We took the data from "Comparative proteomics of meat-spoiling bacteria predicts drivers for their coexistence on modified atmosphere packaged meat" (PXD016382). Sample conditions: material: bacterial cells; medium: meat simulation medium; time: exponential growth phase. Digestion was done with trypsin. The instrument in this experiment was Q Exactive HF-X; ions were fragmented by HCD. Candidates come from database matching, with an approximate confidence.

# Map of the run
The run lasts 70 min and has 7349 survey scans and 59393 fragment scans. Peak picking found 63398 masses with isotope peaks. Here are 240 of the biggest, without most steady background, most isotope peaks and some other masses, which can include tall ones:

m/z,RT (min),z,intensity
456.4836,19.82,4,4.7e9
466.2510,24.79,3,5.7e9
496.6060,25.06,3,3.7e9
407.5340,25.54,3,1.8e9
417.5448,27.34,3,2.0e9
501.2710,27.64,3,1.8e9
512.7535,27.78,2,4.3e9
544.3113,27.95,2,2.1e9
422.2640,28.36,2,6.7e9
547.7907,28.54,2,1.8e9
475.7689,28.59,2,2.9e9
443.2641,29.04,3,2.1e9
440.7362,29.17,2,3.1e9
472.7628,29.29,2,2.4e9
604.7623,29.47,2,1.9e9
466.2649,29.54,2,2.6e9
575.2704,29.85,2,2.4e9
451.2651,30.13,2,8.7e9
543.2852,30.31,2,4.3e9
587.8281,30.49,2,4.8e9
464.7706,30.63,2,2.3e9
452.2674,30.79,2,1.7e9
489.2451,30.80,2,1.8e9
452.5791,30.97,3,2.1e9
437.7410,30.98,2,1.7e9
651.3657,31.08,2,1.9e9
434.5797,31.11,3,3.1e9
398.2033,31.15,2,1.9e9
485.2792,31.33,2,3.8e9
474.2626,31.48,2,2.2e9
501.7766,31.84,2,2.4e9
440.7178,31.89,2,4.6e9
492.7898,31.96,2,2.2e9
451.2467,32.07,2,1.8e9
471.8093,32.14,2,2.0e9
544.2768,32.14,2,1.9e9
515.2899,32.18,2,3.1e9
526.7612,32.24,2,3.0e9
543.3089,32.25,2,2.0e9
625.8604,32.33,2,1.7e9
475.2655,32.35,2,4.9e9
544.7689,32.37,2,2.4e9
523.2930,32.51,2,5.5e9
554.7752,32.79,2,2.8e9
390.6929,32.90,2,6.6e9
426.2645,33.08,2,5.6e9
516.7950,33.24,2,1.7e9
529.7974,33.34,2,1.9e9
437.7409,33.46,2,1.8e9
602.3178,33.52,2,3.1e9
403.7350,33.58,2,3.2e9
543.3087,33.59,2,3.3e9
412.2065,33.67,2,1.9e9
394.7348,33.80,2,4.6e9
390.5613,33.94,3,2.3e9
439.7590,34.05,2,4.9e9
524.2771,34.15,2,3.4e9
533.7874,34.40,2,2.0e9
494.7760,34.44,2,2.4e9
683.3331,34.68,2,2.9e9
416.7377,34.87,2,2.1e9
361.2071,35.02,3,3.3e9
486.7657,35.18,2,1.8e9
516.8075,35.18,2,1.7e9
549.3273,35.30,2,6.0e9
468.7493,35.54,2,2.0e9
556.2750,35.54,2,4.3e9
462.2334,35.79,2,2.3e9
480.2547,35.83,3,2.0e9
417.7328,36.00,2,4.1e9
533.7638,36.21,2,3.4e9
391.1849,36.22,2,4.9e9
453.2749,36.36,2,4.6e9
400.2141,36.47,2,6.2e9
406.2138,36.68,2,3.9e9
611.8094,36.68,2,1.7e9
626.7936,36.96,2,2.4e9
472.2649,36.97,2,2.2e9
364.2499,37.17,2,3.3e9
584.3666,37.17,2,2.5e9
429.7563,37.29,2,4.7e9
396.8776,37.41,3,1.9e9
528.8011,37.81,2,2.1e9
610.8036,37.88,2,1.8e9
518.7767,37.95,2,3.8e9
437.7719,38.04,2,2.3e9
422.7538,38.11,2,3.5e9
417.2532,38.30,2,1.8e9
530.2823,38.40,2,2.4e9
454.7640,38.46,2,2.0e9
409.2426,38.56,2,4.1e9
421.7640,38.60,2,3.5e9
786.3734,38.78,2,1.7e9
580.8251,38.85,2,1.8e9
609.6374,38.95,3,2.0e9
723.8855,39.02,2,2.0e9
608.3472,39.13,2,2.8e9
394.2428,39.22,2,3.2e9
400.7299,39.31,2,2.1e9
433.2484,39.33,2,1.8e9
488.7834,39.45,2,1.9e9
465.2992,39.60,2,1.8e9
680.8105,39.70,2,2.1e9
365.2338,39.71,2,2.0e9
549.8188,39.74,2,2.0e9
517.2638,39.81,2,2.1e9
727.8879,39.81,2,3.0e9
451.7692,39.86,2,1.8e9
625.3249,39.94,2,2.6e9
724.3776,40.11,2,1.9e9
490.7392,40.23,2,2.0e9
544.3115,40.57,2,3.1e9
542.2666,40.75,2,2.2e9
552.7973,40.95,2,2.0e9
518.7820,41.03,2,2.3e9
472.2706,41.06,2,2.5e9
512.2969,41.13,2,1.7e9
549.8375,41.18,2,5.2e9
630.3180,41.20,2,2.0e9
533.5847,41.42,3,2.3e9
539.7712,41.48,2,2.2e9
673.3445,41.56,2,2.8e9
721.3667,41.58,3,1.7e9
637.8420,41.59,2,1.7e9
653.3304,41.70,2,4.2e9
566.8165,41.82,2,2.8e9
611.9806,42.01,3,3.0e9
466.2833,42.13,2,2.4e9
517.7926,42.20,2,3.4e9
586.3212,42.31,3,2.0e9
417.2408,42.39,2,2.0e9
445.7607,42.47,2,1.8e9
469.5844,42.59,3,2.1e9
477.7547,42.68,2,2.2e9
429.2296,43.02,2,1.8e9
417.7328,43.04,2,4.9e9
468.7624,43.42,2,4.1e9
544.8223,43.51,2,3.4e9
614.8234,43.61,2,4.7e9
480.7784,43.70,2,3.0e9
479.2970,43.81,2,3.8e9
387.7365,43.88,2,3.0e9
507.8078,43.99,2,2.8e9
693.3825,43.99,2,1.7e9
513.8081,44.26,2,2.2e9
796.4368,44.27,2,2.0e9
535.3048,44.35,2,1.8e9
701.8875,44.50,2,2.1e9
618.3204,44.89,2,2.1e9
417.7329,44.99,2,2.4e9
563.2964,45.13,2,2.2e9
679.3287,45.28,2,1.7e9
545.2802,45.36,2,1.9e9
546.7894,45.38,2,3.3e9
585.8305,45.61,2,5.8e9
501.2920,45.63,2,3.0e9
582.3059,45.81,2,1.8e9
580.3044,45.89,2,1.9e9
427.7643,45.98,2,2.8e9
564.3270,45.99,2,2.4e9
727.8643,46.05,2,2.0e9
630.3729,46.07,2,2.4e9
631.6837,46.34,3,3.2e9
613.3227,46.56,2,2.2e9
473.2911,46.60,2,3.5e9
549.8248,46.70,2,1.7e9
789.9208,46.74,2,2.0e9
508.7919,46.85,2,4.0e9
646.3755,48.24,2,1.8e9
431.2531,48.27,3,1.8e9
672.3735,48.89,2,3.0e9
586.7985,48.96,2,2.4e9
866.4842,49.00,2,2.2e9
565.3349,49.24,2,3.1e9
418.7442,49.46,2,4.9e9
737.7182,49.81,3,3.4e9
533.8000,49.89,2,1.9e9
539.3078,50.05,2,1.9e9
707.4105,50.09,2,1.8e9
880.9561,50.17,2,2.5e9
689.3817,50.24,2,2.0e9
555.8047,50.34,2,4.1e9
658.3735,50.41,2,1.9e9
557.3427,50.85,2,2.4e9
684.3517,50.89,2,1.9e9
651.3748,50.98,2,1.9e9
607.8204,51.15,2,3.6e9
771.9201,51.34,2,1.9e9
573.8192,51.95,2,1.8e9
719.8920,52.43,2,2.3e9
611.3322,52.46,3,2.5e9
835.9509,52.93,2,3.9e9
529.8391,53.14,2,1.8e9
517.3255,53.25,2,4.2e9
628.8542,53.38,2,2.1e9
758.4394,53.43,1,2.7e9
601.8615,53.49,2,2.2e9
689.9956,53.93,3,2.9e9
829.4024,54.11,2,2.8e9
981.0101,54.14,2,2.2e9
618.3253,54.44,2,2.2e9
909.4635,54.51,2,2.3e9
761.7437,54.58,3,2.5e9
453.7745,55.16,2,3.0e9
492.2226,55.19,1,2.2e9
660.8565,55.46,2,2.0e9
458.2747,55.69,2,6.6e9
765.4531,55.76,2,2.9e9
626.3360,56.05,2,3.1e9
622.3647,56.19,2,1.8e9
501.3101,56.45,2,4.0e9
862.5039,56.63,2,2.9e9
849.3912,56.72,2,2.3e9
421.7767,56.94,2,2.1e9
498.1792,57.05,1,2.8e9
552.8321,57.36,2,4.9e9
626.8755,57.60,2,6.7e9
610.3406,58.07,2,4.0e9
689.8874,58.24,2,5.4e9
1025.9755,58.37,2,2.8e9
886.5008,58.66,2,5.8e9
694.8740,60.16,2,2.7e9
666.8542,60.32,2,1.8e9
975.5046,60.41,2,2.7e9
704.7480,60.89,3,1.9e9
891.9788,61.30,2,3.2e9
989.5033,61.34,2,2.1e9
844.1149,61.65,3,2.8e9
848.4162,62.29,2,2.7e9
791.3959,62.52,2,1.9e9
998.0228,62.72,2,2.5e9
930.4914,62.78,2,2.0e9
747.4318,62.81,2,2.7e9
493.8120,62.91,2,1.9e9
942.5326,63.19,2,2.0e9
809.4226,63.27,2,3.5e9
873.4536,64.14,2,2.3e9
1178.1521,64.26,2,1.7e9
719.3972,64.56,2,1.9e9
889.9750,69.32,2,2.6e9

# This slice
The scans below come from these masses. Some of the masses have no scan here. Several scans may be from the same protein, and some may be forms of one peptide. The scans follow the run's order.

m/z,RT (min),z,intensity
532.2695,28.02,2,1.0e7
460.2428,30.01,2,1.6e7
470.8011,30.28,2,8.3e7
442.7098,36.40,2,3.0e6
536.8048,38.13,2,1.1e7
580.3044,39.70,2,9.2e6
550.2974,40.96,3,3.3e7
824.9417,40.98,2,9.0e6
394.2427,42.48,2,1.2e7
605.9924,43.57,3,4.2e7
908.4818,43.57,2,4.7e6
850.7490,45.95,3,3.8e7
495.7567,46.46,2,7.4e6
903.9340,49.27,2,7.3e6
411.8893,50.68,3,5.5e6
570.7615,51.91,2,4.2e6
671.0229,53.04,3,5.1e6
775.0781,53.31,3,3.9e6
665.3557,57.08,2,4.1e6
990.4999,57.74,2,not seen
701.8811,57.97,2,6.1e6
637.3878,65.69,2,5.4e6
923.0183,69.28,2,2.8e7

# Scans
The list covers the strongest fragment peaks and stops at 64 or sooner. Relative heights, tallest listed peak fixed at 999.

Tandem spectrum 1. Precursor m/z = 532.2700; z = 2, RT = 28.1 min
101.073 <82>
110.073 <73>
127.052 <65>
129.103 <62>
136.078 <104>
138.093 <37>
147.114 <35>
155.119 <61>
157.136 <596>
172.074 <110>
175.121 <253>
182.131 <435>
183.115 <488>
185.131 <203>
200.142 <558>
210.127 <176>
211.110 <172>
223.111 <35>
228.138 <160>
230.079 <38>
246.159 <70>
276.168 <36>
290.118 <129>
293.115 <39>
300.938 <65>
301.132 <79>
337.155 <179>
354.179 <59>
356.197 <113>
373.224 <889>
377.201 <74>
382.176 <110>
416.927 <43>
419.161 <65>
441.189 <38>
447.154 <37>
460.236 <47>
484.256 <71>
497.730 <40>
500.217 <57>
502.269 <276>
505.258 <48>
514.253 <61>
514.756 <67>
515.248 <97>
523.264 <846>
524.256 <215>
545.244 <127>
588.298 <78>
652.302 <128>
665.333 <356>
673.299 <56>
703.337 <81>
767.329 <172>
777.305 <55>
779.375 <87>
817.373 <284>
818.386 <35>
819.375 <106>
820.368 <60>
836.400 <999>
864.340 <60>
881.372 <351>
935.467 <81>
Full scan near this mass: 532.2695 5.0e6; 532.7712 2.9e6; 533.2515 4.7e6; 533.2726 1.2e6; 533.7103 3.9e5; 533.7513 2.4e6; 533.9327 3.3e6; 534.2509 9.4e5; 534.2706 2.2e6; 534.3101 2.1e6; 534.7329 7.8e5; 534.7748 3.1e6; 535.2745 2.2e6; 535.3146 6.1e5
Candidate peptides:
#1 QVGNYEPTR - 99%
Peak labels: a1+ = 101.07, Imm-Y = 136.08, int(GN) = 172.07, y1+ = 175.12, a2+ = 200.14, b2-H2O+ = 210.13, b2-NH3+ = 211.11, b2+ = 228.14, y2+ = 276.17, int(YE) = 293.12, y3-NH3+ = 356.20, y3+ = 373.22, b4-NH3+ = 382.18, y4-H2O+ = 484.26, y4+ = 502.27, prec-H2O++ = 523.26, b5-NH3+ = 545.24, y5+ = 665.33, b6-H2O+ = 673.30, y6+ = 779.38, y7-H2O+ = 818.39, y7-NH3+ = 819.38, y7+ = 836.40, y8+ = 935.47
Probable second peptide in the scan: ALNDQM[Oxidation]MAR, 2+, precursor 533.25. Ions: b2+ = 185.13, y2+ = 246.16, y3+ = 377.20, y5+ = 652.30, y6+ = 767.33, y7+ = 881.37

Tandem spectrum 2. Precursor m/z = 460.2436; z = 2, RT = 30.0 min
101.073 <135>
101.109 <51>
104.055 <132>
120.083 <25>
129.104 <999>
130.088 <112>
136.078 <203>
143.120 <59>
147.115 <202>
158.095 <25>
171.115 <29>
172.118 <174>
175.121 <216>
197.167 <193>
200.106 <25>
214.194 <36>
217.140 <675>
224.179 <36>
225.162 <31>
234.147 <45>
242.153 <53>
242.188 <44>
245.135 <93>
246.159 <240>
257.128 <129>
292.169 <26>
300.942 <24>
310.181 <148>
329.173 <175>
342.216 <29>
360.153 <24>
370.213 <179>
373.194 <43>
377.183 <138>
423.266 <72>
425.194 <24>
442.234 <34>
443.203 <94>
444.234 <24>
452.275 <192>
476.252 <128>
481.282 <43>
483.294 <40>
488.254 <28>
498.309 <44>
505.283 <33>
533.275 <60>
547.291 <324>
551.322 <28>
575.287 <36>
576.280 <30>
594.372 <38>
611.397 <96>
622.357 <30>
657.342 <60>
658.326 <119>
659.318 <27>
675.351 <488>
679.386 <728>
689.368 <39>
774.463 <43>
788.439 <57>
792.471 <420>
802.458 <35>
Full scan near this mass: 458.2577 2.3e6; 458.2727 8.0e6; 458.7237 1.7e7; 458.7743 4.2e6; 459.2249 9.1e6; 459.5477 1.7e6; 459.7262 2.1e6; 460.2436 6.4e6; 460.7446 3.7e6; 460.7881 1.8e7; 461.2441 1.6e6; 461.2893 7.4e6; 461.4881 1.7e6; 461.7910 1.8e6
Candidate peptides:
#1 MIQAVSDR - 99%
Peak labels: Imm-Q = 101.07, Imm-M = 104.06, y1-NH3+ = 158.10, y1+ = 175.12, a2+ = 217.14, b2+ = 245.14, y6-H2O++ = 329.17, y3-NH3+ = 360.15, b3+ = 373.19, y3+ = 377.18, b4+ = 444.23, y4+ = 476.25, y5+ = 547.29, y6-H2O+ = 657.34, y6-NH3+ = 658.33, y6+ = 675.35, y7+ = 788.44
Probable second peptide in the scan: KIGAQLYK, 2+, precursor 460.79. Ions: y1+ = 147.12, b2+ = 242.19, y2+ = 310.18, y3+ = 423.27, b5+ = 498.31, y4+ = 551.32, b6+ = 611.40, y6+ = 679.39, b7+ = 774.46, y7+ = 792.47

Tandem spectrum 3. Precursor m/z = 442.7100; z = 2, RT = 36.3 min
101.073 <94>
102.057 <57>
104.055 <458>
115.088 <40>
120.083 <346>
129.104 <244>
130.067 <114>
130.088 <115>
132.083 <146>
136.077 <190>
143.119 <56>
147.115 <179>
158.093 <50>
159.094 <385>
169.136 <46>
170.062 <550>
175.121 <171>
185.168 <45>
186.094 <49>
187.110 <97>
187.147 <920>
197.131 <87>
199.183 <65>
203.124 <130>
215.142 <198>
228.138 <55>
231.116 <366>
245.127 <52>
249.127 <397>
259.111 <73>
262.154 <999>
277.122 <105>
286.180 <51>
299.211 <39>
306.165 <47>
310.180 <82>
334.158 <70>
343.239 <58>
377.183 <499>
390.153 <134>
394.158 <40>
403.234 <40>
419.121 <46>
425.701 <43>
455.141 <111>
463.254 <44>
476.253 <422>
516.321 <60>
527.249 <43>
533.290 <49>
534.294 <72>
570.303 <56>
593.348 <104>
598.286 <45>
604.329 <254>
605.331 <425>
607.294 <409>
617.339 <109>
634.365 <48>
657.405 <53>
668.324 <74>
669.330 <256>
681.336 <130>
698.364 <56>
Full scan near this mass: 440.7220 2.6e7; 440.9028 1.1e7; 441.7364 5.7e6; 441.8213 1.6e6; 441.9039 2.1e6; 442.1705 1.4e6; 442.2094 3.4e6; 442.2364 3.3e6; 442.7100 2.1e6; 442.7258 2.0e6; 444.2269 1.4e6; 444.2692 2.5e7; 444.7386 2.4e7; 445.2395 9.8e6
Candidate peptides:
#1 EFMVDSR as its M+1 isotope - 99%
Peak labels: a1+ = 102.06, Imm-M = 104.06, Imm-F = 120.08, y1-NH3+ = 158.09, y1+ = 175.12, y2-NH3+ = 245.13, a2+ = 249.13, b2-H2O+ = 259.11, y2+ = 262.15, b2+ = 277.12, y3+ = 377.18, b3-H2O+ = 390.15, y4+ = 476.25, y5+ = 607.29

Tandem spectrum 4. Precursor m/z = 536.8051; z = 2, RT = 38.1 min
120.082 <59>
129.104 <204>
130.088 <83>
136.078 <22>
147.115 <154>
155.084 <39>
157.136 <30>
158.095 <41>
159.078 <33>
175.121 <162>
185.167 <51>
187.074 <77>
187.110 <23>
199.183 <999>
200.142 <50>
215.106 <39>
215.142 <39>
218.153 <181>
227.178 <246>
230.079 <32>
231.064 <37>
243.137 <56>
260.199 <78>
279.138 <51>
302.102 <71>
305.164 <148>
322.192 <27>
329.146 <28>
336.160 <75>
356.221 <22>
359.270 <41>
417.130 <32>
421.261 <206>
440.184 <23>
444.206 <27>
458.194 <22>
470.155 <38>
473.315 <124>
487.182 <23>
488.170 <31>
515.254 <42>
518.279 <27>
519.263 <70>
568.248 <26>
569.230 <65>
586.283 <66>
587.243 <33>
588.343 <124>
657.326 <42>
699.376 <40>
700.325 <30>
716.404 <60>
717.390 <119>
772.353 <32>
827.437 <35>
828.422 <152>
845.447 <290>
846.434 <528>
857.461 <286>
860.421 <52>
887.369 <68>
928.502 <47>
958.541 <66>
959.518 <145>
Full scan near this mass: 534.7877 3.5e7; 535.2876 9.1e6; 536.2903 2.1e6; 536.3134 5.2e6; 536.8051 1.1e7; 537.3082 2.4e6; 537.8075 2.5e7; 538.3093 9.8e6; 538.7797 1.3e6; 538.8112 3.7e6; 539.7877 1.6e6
Candidate peptides:
#1 IIEEN[Deamidated]NVLK - 95%
Peak labels: y1-H2O+ = 129.10, y1-NH3+ = 130.09, y1+ = 147.12, a2+ = 199.18, int(IE-CO) = 215.14, b2+ = 227.18, int(N[Deamidated]N) = 230.08, int(IE) = 243.14, y2+ = 260.20, b3+ = 356.22, y3+ = 359.27, int(EN[Deamidated]NV) = 458.19, y4+ = 473.32, int(EEN[Deamidated]N) = 488.17, y5+ = 588.34, y6-H2O+ = 699.38, y6+ = 717.39, y7-H2O+ = 828.42, y7+ = 846.43, y8+ = 959.52

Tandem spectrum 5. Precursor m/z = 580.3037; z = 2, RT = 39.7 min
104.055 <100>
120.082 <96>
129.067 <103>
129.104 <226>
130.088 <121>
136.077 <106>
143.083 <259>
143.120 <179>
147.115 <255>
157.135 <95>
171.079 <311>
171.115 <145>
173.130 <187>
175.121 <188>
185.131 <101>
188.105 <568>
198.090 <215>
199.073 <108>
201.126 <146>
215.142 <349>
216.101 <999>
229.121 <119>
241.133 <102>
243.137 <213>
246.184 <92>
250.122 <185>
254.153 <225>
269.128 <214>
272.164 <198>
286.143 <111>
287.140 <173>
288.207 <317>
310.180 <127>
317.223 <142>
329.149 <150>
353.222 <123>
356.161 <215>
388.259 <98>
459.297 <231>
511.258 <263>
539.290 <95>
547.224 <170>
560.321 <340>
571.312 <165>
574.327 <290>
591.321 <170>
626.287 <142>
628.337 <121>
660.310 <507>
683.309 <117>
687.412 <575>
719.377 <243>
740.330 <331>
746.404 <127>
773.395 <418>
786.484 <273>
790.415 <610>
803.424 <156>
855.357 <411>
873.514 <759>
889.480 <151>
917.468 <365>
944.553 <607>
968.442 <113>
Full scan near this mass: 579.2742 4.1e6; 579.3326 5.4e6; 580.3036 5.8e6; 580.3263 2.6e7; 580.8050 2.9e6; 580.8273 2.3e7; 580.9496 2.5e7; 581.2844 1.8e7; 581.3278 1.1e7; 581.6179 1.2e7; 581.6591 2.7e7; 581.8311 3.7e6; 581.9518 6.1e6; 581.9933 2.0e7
Candidate peptides:
#1 LENGWGSQIR - 99%
Peak labels: y1+ = 175.12, a2+ = 215.14, b2+ = 243.14, y2+ = 288.21, y5+ = 560.32, y6+ = 746.40, y7+ = 803.42, y8+ = 917.47
Probable second peptide in the scan: NTASVIDAAAVK, 2+, precursor 580.33. Ions: y1+ = 147.12, b2+ = 216.10, y2+ = 246.18, b3+ = 287.14, y3+ = 317.22, y4+ = 388.26, y5+ = 459.30, y6+ = 574.33, y7+ = 687.41, y8+ = 786.48, y9+ = 873.51, y10+ = 944.55

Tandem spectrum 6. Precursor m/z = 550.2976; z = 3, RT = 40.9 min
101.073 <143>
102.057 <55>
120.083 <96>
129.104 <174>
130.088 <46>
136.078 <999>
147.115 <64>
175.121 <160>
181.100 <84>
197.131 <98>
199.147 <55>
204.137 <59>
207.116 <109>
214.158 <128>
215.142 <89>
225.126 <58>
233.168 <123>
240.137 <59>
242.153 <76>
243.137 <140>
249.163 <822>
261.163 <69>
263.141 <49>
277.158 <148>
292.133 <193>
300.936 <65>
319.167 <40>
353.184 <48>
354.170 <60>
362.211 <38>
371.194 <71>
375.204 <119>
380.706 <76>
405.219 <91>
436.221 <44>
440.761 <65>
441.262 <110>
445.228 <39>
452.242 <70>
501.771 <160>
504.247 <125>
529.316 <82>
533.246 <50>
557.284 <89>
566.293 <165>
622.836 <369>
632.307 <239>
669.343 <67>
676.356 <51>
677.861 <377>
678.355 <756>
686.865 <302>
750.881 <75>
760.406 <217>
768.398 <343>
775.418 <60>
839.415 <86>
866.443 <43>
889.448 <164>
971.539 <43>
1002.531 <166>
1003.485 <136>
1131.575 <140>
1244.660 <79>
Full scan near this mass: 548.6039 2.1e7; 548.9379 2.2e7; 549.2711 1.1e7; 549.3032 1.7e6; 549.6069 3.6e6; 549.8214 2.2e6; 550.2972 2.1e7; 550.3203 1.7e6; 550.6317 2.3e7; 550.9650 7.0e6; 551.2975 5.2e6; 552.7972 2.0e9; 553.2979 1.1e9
Candidate peptides:
#1 LYQLELEKQEAER - 99%
Peak labels: Imm-Q = 101.07, Imm-E = 102.06, Imm-Y = 136.08, y1+ = 175.12, int(QL-CO) = 214.16, int(LE-CO) = 215.14, int(LE-H2O) = 225.13, int(QL) = 242.15, int(LE) = 243.14, a2+ = 249.16, b2+ = 277.16, int(YQ) = 292.13, int(QLE-H2O) = 353.18, int(QLE) = 371.19, y3+ = 375.20, y6++ = 380.71, b3+ = 405.22, y7-H2O++ = 436.22, y7++ = 445.23, y8++ = 501.77, y4+ = 504.25, y9-H2O++ = 557.28, y9++ = 566.29, y10++ = 622.84, y5+ = 632.31, y11-H2O++ = 677.86, y11-NH3++ = 678.36, y11++ = 686.87, y6+ = 760.41, y12++ = 768.40, y7+ = 889.45, y8+ = 1002.53, y9+ = 1131.58, y10+ = 1244.66

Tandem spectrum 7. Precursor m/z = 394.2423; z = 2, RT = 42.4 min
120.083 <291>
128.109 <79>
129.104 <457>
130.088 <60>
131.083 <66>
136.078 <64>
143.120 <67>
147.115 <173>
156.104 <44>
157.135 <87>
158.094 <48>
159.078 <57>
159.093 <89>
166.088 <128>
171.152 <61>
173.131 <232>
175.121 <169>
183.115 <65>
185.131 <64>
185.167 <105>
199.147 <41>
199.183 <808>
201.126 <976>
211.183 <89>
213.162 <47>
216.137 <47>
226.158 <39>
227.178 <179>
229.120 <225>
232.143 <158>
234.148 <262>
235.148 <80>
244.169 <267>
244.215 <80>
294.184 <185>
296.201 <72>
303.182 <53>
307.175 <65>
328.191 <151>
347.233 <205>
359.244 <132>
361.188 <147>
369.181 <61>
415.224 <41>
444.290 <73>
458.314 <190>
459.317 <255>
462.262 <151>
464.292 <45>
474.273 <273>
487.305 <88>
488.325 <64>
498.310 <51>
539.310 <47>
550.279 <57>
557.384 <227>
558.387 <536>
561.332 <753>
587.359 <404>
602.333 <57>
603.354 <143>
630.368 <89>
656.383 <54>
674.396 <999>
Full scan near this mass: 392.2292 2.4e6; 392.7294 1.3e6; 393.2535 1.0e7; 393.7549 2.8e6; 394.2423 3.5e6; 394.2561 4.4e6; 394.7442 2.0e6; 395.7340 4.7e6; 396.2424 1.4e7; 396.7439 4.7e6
Candidate peptides:
#1 ISLLEGR - 98%
Peak labels: y1-NH3+ = 158.09, a2+ = 173.13, y1+ = 175.12, b2-H2O+ = 183.12, b2+ = 201.13, y2+ = 232.14, y5++ = 294.18, b3-H2O+ = 296.20, y3+ = 361.19, y4+ = 474.27, y5+ = 587.36, y6-H2O+ = 656.38, y6+ = 674.40

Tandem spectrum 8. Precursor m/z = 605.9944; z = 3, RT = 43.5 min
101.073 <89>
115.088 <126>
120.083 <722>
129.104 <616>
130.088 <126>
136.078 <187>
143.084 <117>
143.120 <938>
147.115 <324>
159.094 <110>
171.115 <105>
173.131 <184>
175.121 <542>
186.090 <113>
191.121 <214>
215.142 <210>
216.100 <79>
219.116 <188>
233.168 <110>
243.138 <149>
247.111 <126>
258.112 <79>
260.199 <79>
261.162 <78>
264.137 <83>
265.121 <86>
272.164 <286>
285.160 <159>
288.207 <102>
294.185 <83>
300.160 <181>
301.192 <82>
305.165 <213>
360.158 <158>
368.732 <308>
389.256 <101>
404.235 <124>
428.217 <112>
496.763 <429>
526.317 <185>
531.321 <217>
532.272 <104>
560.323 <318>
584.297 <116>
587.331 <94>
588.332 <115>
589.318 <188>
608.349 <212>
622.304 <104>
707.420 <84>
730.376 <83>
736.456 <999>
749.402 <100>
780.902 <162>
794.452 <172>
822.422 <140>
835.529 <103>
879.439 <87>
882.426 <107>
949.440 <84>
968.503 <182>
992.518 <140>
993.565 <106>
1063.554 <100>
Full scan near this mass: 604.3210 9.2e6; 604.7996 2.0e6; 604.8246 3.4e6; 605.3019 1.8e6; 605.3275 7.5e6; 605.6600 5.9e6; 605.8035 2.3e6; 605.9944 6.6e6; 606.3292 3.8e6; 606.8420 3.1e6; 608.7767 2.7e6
Compared with scan 5, the neutral mass is about 656.37 Da heavier. Recurring here: scan 5's y1+, y2+ and y5+.
Candidate peptides:
#1 AALTGDKLENGWGSQIR - 90%
Peak labels: Imm-Q = 101.07, a2+ = 115.09, b2+ = 143.08, Imm-W = 159.09, y1+ = 175.12, y2+ = 288.21, y5+ = 560.32, y13++ = 730.38, y14++ = 780.90

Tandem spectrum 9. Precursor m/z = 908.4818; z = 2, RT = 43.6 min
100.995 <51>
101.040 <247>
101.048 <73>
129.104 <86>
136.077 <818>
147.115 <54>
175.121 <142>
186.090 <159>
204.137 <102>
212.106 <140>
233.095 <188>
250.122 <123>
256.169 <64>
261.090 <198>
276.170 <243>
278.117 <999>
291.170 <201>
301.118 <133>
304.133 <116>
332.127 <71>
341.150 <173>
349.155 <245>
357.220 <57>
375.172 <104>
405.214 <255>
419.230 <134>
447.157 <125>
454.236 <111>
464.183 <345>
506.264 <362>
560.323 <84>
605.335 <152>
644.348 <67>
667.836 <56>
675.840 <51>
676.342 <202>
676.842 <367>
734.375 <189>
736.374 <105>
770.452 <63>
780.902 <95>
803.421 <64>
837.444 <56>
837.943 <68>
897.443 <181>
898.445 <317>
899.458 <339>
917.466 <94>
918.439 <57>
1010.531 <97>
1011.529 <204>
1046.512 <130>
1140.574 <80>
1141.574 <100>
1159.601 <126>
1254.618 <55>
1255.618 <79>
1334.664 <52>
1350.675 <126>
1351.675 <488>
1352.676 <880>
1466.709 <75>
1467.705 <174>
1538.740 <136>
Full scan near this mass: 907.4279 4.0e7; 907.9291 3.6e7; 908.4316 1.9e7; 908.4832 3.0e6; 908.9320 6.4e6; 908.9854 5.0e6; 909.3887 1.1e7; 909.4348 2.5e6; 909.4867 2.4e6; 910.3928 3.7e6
The same neutral mass as scan 8, at another charge and at about the same time. Shared peaks include that scan's y1+, y5+ and y14++.
Candidate peptides:
#1 AALTGDKLENGWGSQIR - 90%
Peak labels: y1+ = 175.12, b3+ = 256.17, b4+ = 357.22, y5+ = 560.32, y11++ = 644.35, b8+ = 770.45, y14++ = 780.90, y7+ = 803.42, y15++ = 837.44, y15++ 13C = 837.94, y8-H2O+ = 899.46, y8+ = 917.47, y9+ = 1046.51, y10+ = 1159.60
Probable second peptide in the scan: YNADPNELYEVSGASGK, 2+, precursor 907.43. Ions: y1+ = 147.12, y2+ = 204.14, b2+ = 278.12, y3+ = 291.17, b3+ = 349.16, y5+ = 419.23, b4+ = 464.18, y6+ = 506.26, y7+ = 605.34, y8+ = 734.38, y9+ = 897.44, y10+ = 1010.53, y13+ = 1350.68

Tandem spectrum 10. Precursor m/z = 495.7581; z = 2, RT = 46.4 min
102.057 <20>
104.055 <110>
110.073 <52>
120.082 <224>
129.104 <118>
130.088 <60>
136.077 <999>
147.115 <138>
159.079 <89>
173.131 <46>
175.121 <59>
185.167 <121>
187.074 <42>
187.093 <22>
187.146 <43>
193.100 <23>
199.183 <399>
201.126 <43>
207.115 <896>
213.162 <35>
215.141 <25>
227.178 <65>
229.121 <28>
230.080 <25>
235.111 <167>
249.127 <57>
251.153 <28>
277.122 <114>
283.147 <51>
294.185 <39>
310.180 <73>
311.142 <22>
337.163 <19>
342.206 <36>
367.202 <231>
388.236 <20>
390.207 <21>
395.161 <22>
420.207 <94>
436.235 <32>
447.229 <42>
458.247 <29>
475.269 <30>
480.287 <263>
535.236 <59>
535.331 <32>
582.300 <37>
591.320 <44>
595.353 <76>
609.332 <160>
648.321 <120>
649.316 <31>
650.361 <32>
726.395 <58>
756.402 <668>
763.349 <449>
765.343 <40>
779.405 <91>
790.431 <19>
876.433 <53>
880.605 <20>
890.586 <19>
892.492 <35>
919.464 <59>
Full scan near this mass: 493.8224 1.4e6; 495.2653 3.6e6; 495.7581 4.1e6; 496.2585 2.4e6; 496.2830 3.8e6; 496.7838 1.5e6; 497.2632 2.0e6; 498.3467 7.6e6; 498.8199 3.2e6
Candidate peptides:
#1 AYFEIGYK - 99%
Peak labels: Imm-E = 102.06, Imm-F = 120.08, y1-H2O+ = 129.10, y1-NH3+ = 130.09, Imm-Y = 136.08, y1+ = 147.12, a2+ = 207.12, b2+ = 235.11, int(FE-CO) = 249.13, int(FE) = 277.12, int(YF-CO) = 283.15, y2+ = 310.18, int(YF) = 311.14, y3+ = 367.20, int(FEI) = 390.21, int(FEIG) = 447.23, y4+ = 480.29, y5-H2O+ = 591.32, y5+ = 609.33, y6+ = 756.40, y7+ = 919.46
Probable second peptide in the scan: LIDLDNMR, 2+, precursor 495.26. Ions: y1+ = 175.12, b2+ = 227.18, b3+ = 342.21, y3+ = 420.21, y4+ = 535.24, y5+ = 648.32, y6+ = 763.35, y7+ = 876.43

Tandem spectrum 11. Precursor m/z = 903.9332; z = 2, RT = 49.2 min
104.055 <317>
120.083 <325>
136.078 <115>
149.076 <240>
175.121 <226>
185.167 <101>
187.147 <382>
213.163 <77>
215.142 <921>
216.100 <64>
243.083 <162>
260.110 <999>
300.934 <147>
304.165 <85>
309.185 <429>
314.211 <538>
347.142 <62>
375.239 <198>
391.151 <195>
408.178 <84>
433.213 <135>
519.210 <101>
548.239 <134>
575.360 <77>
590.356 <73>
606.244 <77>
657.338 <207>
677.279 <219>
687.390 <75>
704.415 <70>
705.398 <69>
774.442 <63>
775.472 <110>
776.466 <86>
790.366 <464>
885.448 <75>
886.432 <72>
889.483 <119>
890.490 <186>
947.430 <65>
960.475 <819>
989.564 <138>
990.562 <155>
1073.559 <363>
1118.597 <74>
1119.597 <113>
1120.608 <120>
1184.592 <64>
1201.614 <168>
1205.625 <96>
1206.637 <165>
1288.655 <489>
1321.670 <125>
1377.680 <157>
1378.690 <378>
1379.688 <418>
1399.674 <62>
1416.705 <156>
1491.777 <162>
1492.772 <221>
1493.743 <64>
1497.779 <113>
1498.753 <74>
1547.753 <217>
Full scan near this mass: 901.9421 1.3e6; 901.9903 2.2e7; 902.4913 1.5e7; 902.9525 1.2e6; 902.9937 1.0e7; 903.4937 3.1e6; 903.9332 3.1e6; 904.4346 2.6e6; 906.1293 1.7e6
Candidate peptides:
#1 MQMQSQLGIIEDEER - 99%
Peak labels: Imm-M = 104.06, y1+ = 175.12, int(QS) = 216.10, b2-NH3+ = 243.08, b2+ = 260.11, y2+ = 304.17, int(MQS) = 347.14, b3+ = 391.15, y3+ = 433.21, b4+ = 519.21, y4+ = 548.24, b5+ = 606.24, y5+ = 677.28, y6+ = 790.37, y7-H2O+ = 885.45, y7-NH3+ = 886.43, y8+ = 960.48, y9+ = 1073.56, y10-NH3+ = 1184.59, y10+ = 1201.61, y11+ = 1288.66, y12-NH3+ = 1399.67, y12+ = 1416.71, y13+ = 1547.75

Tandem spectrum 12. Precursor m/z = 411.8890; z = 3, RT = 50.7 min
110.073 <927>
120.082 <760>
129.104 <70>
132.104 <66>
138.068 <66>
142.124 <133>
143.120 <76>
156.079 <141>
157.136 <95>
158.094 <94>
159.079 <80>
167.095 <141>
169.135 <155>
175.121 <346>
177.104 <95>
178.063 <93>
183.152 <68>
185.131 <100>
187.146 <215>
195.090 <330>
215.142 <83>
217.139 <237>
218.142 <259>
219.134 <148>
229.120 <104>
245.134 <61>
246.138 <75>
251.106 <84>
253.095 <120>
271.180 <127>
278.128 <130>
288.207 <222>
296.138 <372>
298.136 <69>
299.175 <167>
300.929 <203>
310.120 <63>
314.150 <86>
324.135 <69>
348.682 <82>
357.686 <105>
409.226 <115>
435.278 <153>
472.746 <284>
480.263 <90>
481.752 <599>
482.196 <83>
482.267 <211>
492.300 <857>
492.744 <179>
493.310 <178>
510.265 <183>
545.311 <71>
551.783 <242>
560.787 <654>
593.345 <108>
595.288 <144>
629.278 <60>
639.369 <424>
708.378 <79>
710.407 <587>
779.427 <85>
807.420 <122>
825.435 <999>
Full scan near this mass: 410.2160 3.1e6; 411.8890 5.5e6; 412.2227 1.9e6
Candidate peptides:
#1 ITGHN[Deamidated]AFGFLR - 99%
Peak labels: Imm-H = 110.07, Imm-F = 120.08, y1-NH3+ = 158.09, int(TG) = 159.08, int(GH-CO) = 167.10, y1+ = 175.12, a2+ = 187.15, int(GH) = 195.09, b2+ = 215.14, y3++ = 218.14, int(HN[Deamidated]) = 253.10, y2-NH3+ = 271.18, int(TGH-H2O) = 278.13, y2+ = 288.21, int(TGH) = 296.14, int(GHN[Deamidated]) = 310.12, int(HN[Deamidated]A) = 324.14, b4+ = 409.23, y3+ = 435.28, y8++ = 481.75, y4+ = 492.30, y9++ = 510.27, y10-H2O++ = 551.78, y10++ = 560.79, b6+ = 595.29, y5+ = 639.37, y6+ = 710.41, y7+ = 825.44

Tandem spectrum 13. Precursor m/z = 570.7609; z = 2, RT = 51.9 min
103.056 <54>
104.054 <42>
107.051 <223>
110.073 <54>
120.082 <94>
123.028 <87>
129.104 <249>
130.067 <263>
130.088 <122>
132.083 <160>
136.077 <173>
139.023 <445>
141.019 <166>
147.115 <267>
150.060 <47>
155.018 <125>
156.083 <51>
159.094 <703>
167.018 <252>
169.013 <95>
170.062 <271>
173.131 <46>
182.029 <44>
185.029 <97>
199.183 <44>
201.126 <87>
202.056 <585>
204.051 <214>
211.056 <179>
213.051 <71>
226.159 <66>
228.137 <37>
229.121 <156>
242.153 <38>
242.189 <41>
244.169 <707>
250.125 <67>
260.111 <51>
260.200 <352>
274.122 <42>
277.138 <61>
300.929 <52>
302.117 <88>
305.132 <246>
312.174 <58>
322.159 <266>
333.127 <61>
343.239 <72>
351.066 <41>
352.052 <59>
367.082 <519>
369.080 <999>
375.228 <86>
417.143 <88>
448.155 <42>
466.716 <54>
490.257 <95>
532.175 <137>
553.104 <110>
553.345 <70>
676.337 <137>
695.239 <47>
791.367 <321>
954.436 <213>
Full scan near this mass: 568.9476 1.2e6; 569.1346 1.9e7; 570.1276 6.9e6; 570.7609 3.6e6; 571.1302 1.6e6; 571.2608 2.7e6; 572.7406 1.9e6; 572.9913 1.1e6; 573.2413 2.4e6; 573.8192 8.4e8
Candidate peptides:
#1 WYDWDDIK - 99%
Peak labels: y1-H2O+ = 129.10, y1-NH3+ = 130.09, Imm-Y = 136.08, y1+ = 147.12, Imm-W = 159.09, y2-H2O+ = 242.19, y2+ = 260.20, a2+ = 322.16, y3+ = 375.23, int(DWD) = 417.14, y4+ = 490.26, int(DWDD) = 532.18, y5+ = 676.34, y6+ = 791.37, y7+ = 954.44

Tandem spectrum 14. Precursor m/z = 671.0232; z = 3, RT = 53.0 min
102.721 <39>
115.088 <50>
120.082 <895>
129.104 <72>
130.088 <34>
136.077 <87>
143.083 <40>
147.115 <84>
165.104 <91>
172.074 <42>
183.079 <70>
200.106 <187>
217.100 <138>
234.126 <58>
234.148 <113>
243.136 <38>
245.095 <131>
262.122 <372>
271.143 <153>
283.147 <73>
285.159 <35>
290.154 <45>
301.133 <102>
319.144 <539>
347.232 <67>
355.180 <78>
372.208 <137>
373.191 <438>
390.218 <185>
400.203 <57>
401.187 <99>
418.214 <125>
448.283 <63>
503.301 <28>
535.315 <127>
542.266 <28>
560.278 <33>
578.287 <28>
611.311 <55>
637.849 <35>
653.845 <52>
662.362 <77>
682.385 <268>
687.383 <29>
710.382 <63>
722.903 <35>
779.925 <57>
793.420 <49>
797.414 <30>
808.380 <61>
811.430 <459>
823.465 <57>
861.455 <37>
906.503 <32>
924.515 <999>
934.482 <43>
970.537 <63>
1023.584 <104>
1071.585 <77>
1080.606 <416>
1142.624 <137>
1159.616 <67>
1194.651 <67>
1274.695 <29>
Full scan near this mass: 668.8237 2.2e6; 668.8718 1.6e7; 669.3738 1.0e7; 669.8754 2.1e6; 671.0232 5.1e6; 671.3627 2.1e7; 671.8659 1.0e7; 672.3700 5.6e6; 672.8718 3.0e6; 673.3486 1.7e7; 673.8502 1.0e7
Candidate peptides:
#1 AAFYNAVLNLHSDSVYVK - 99%
Peak labels: a2+ = 115.09, Imm-F = 120.08, y1-H2O+ = 129.10, y1-NH3+ = 130.09, Imm-Y = 136.08, b2+ = 143.08, y1+ = 147.12, b3+ = 290.15, y11++ = 637.85, y12++ = 687.38, y6+ = 710.38, y13++ = 722.90, y14++ = 779.93, y7+ = 797.41, y15++ = 861.46, y8+ = 934.48, y11+ = 1274.70

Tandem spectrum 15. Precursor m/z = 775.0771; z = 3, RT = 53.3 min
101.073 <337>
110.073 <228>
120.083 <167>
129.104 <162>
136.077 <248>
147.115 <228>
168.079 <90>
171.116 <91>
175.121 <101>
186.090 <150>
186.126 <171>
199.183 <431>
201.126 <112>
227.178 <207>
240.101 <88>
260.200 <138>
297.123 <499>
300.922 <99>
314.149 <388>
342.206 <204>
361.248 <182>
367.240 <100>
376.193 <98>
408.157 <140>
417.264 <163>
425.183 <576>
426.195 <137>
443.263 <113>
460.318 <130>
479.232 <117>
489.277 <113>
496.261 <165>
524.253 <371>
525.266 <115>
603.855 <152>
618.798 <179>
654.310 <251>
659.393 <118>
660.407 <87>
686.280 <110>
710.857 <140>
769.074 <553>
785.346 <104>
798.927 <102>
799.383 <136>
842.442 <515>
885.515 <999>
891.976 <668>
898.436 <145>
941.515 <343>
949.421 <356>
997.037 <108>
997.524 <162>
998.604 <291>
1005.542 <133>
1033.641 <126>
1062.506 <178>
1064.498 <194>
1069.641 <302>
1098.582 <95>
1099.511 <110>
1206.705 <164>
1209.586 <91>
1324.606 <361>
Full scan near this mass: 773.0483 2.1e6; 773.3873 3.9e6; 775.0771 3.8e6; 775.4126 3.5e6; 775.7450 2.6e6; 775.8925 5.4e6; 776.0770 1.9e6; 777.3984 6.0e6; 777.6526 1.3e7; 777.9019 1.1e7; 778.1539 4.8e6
Candidate peptides:
#1 QGQQVVSMMQHALPQAEVTLK - 99%
Peak labels: a1+ = 101.07, Imm-H = 110.07, y1-H2O+ = 129.10, y1+ = 147.12, b2-H2O+ = 168.08, b2+ = 186.09, int(VT) = 201.13, y2+ = 260.20, b3-NH3+ = 297.12, b3+ = 314.15, y3+ = 361.25, b4-NH3+ = 425.18, y8++ = 443.26, y4+ = 460.32, b5-NH3+ = 524.25, y11++ = 603.86, b11-H2O++ = 618.80, b12-H2O++ = 654.31, y6+ = 660.41, b13-H2O++ = 710.86, prec-H2O+++ = 769.07, y14++ = 798.93, y15++ = 842.44, y8+ = 885.52, y16++ = 891.98, y17++ = 941.52, y18-NH3++ = 997.04, y9+ = 998.60, y18++ = 1005.54, y10+ = 1069.64, b10-H2O+ = 1099.51, y11+ = 1206.71

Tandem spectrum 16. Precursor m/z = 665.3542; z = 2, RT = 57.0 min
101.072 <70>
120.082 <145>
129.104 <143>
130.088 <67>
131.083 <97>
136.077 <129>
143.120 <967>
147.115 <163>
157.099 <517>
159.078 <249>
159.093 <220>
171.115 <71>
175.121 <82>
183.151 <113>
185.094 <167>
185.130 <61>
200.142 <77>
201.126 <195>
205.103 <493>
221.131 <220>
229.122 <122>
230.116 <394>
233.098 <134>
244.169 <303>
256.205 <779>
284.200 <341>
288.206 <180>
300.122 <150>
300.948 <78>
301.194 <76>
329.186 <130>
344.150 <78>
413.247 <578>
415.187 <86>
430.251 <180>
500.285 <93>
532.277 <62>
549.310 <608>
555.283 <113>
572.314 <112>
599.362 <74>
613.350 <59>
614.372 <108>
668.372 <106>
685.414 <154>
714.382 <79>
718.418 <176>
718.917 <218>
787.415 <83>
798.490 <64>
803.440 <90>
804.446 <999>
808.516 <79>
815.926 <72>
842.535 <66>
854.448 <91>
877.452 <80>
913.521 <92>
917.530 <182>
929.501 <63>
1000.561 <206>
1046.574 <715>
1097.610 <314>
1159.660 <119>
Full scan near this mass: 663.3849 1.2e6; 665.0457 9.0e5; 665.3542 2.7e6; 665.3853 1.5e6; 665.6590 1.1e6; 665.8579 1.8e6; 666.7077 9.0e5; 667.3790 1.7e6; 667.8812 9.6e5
Candidate peptides:
#1 TMPSDLAAIWPK - 99%
Peak labels: y1-H2O+ = 129.10, y1-NH3+ = 130.09, y1+ = 147.12, Imm-W = 159.09, a2+ = 205.10, b2+ = 233.10, y2+ = 244.17, int(PSD) = 300.12, y3+ = 430.25, y10++ = 549.31, int(PSDLAA) = 555.28, y5+ = 614.37, y6+ = 685.41, y7+ = 798.49, y8+ = 913.52, y9+ = 1000.56, y10+ = 1097.61

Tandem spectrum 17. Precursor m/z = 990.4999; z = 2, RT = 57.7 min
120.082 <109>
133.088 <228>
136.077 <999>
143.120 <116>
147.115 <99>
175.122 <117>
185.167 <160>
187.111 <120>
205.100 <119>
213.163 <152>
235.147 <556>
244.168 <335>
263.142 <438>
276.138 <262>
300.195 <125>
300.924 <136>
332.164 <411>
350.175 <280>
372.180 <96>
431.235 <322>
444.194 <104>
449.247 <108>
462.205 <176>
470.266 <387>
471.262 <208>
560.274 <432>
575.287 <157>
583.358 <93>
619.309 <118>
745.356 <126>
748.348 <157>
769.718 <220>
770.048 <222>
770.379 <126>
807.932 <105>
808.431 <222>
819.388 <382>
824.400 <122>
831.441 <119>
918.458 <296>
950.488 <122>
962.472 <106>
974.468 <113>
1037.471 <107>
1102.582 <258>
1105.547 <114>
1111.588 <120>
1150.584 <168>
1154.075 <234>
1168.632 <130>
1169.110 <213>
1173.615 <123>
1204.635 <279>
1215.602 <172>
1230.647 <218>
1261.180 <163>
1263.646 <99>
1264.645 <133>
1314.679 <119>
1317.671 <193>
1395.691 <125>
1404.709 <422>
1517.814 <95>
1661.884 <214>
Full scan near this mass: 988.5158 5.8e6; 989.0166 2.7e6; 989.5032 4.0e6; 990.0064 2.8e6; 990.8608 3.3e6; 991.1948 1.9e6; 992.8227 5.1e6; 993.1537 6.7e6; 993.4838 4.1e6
Candidate peptides:
#1 GFAADISSGALAVAEMNAQR as its M+1 isotope - 99%
Peak labels: Imm-F = 120.08, y1+ = 175.12, b2+ = 205.10, b3+ = 276.14, b5-H2O+ = 444.19, b5+ = 462.21, b6+ = 575.29, y5+ = 619.31, y6+ = 748.35, y7+ = 819.39, y8+ = 918.46, y10+ = 1102.58, y11+ = 1173.62, y12+ = 1230.65, y13+ = 1317.67, y14+ = 1404.71

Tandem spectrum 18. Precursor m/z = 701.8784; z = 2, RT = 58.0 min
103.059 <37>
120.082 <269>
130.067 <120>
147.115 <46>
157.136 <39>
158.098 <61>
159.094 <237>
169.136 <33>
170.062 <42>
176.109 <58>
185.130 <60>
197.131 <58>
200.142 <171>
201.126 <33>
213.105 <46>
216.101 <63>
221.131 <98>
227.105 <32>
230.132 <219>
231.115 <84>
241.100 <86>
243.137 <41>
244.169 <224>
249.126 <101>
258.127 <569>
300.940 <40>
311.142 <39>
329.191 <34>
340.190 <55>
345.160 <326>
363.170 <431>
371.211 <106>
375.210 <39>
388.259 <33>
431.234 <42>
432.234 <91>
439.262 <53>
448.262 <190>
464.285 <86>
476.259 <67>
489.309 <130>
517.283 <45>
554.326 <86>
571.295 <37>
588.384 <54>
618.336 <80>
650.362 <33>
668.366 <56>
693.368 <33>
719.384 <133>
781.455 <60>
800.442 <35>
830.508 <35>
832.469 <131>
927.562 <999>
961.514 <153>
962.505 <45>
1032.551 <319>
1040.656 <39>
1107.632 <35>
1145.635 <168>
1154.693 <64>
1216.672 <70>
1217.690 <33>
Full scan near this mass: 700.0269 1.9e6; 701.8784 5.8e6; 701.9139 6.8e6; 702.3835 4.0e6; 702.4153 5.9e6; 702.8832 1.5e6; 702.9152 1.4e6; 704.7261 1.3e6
Candidate peptides:
#1 WAIAELTSVGMPK - 90%
Peak labels: y1+ = 147.12, Imm-W = 159.09, a2+ = 230.13, y2+ = 244.17, b2+ = 258.13, b3+ = 371.21, y3+ = 375.21, y4+ = 432.23, b5+ = 571.30, y6+ = 618.34, prec-NH3++ = 693.37, y7+ = 719.38, y8+ = 832.47, y9+ = 961.51, y10+ = 1032.55, y11+ = 1145.64, y12+ = 1216.67
Probable second peptide in the scan: FTNIPELVTQLK, 2+, precursor 701.91. Ions: b2+ = 249.13, b3+ = 363.17, y3+ = 388.26, b4+ = 476.26, y4+ = 489.31, y7+ = 830.51, y8+ = 927.56, y10+ = 1154.69

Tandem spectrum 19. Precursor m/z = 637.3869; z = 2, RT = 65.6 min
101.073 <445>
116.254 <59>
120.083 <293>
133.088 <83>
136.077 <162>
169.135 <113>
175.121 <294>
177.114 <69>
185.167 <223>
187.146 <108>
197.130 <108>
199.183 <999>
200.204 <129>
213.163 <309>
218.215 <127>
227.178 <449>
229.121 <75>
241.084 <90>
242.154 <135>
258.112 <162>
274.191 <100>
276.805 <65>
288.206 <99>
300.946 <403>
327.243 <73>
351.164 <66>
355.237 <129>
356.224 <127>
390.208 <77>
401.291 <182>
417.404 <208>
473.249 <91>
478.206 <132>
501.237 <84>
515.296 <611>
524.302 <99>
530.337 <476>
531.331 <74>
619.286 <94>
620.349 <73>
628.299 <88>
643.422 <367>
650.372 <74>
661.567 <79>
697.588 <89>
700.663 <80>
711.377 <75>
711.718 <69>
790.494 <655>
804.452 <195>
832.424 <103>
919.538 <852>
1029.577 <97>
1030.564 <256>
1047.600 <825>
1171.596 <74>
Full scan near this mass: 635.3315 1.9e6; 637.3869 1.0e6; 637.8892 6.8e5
Candidate peptides:
#1 LLQEFIELLR - 99%
Peak labels: Imm-Q = 101.07, Imm-F = 120.08, y1+ = 175.12, a2+ = 199.18, b2+ = 227.18, int(LQ) = 242.15, int(QE) = 258.11, y2+ = 288.21, a3+ = 327.24, b3+ = 355.24, int(IEL) = 356.22, int(EFI) = 390.21, y3+ = 401.29, y8-H2O++ = 515.30, y8++ = 524.30, y4+ = 530.34, y5+ = 643.42, y6+ = 790.49, y7+ = 919.54, y8-H2O+ = 1029.58, y8-NH3+ = 1030.56, y8+ = 1047.60

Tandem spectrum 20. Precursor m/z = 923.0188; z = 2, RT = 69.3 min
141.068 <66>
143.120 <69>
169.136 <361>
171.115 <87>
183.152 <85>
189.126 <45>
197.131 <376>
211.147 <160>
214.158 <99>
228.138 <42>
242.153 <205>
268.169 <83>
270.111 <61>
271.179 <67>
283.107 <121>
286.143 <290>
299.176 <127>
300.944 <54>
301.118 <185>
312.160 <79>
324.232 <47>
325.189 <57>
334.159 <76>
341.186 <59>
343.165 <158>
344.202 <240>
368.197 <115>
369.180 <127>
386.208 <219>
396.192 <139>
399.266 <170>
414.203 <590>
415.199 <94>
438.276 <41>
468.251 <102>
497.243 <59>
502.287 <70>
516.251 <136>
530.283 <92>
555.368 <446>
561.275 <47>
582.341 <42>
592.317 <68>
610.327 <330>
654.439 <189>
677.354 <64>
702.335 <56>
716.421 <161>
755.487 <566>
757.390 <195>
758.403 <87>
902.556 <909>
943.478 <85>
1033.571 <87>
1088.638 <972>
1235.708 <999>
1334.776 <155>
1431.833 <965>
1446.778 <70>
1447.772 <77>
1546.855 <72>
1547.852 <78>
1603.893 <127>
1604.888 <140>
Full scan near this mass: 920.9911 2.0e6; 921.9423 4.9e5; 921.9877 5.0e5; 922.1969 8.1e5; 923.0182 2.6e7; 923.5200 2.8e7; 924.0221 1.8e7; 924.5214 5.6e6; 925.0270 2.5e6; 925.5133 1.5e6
Candidate peptides: unassigned

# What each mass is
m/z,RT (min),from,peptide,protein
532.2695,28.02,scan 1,QVGNYEPTR,prmC
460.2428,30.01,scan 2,MIQAVSDR,Transcriptional regulator (A0A9Q3SXV9)
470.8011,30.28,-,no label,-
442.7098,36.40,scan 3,EFMVDSR as its M+1 isotope,prmC
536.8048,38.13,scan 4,IIEEN[Deamidated]NVLK,prfB
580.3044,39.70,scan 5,LENGWGSQIR,prfB
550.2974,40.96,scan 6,LYQLELEKQEAER,prfB
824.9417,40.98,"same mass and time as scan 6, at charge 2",LYQLELEKQEAER,prfB
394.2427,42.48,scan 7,ISLLEGR,prmC
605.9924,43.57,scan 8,AALTGDKLENGWGSQIR,prfB
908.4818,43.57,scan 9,AALTGDKLENGWGSQIR,prfB
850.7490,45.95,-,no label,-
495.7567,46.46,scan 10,AYFEIGYK,prmC
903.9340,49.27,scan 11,MQMQSQLGIIEDEER,Transcriptional regulator (A0A9Q3SXV9)
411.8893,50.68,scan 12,ITGHN[Deamidated]AFGFLR,prfB
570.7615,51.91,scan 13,WYDWDDIK,prmC
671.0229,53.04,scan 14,AAFYNAVLNLHSDSVYVK,Transcriptional regulator (A0A9Q3SXV9)
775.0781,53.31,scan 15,QGQQVVSMMQHALPQAEVTLK,prmC
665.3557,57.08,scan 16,TMPSDLAAIWPK,prmC
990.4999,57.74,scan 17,GFAADISSGALAVAEMNAQR as its M+1 isotope,prmC
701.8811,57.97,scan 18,WAIAELTSVGMPK,prmC
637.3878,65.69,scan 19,LLQEFIELLR,Transcriptional regulator (A0A9Q3SXV9)
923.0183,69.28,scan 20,no label,-

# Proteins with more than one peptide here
- Scans 1, 3, 7, 10, 13, 15, 16, 17 and 18: 9 peptides of Release factor glutamine methyltransferase (prmC, A0ABP2B7T2). These scans cover residues 14-22, 34-41, 51-57, 59-71, 100-111, 135-141, 193-212 and 292-320 of its 335 residues.
- Scans 2, 11, 14 and 19: 4 peptides of Transcriptional regulator (C122C_1272, A0A9Q3SXV9). These scans cover residues 81-106, 114-128 and 162-171 of its 191 residues.
- Scans 4, 5, 6, 8, 9 and 12: 5 peptides of Peptide chain release factor 2 (prfB, A0A9Q3SXX2). These scans cover residues 55-63, 183-193 and 295-324 of its 372 residues.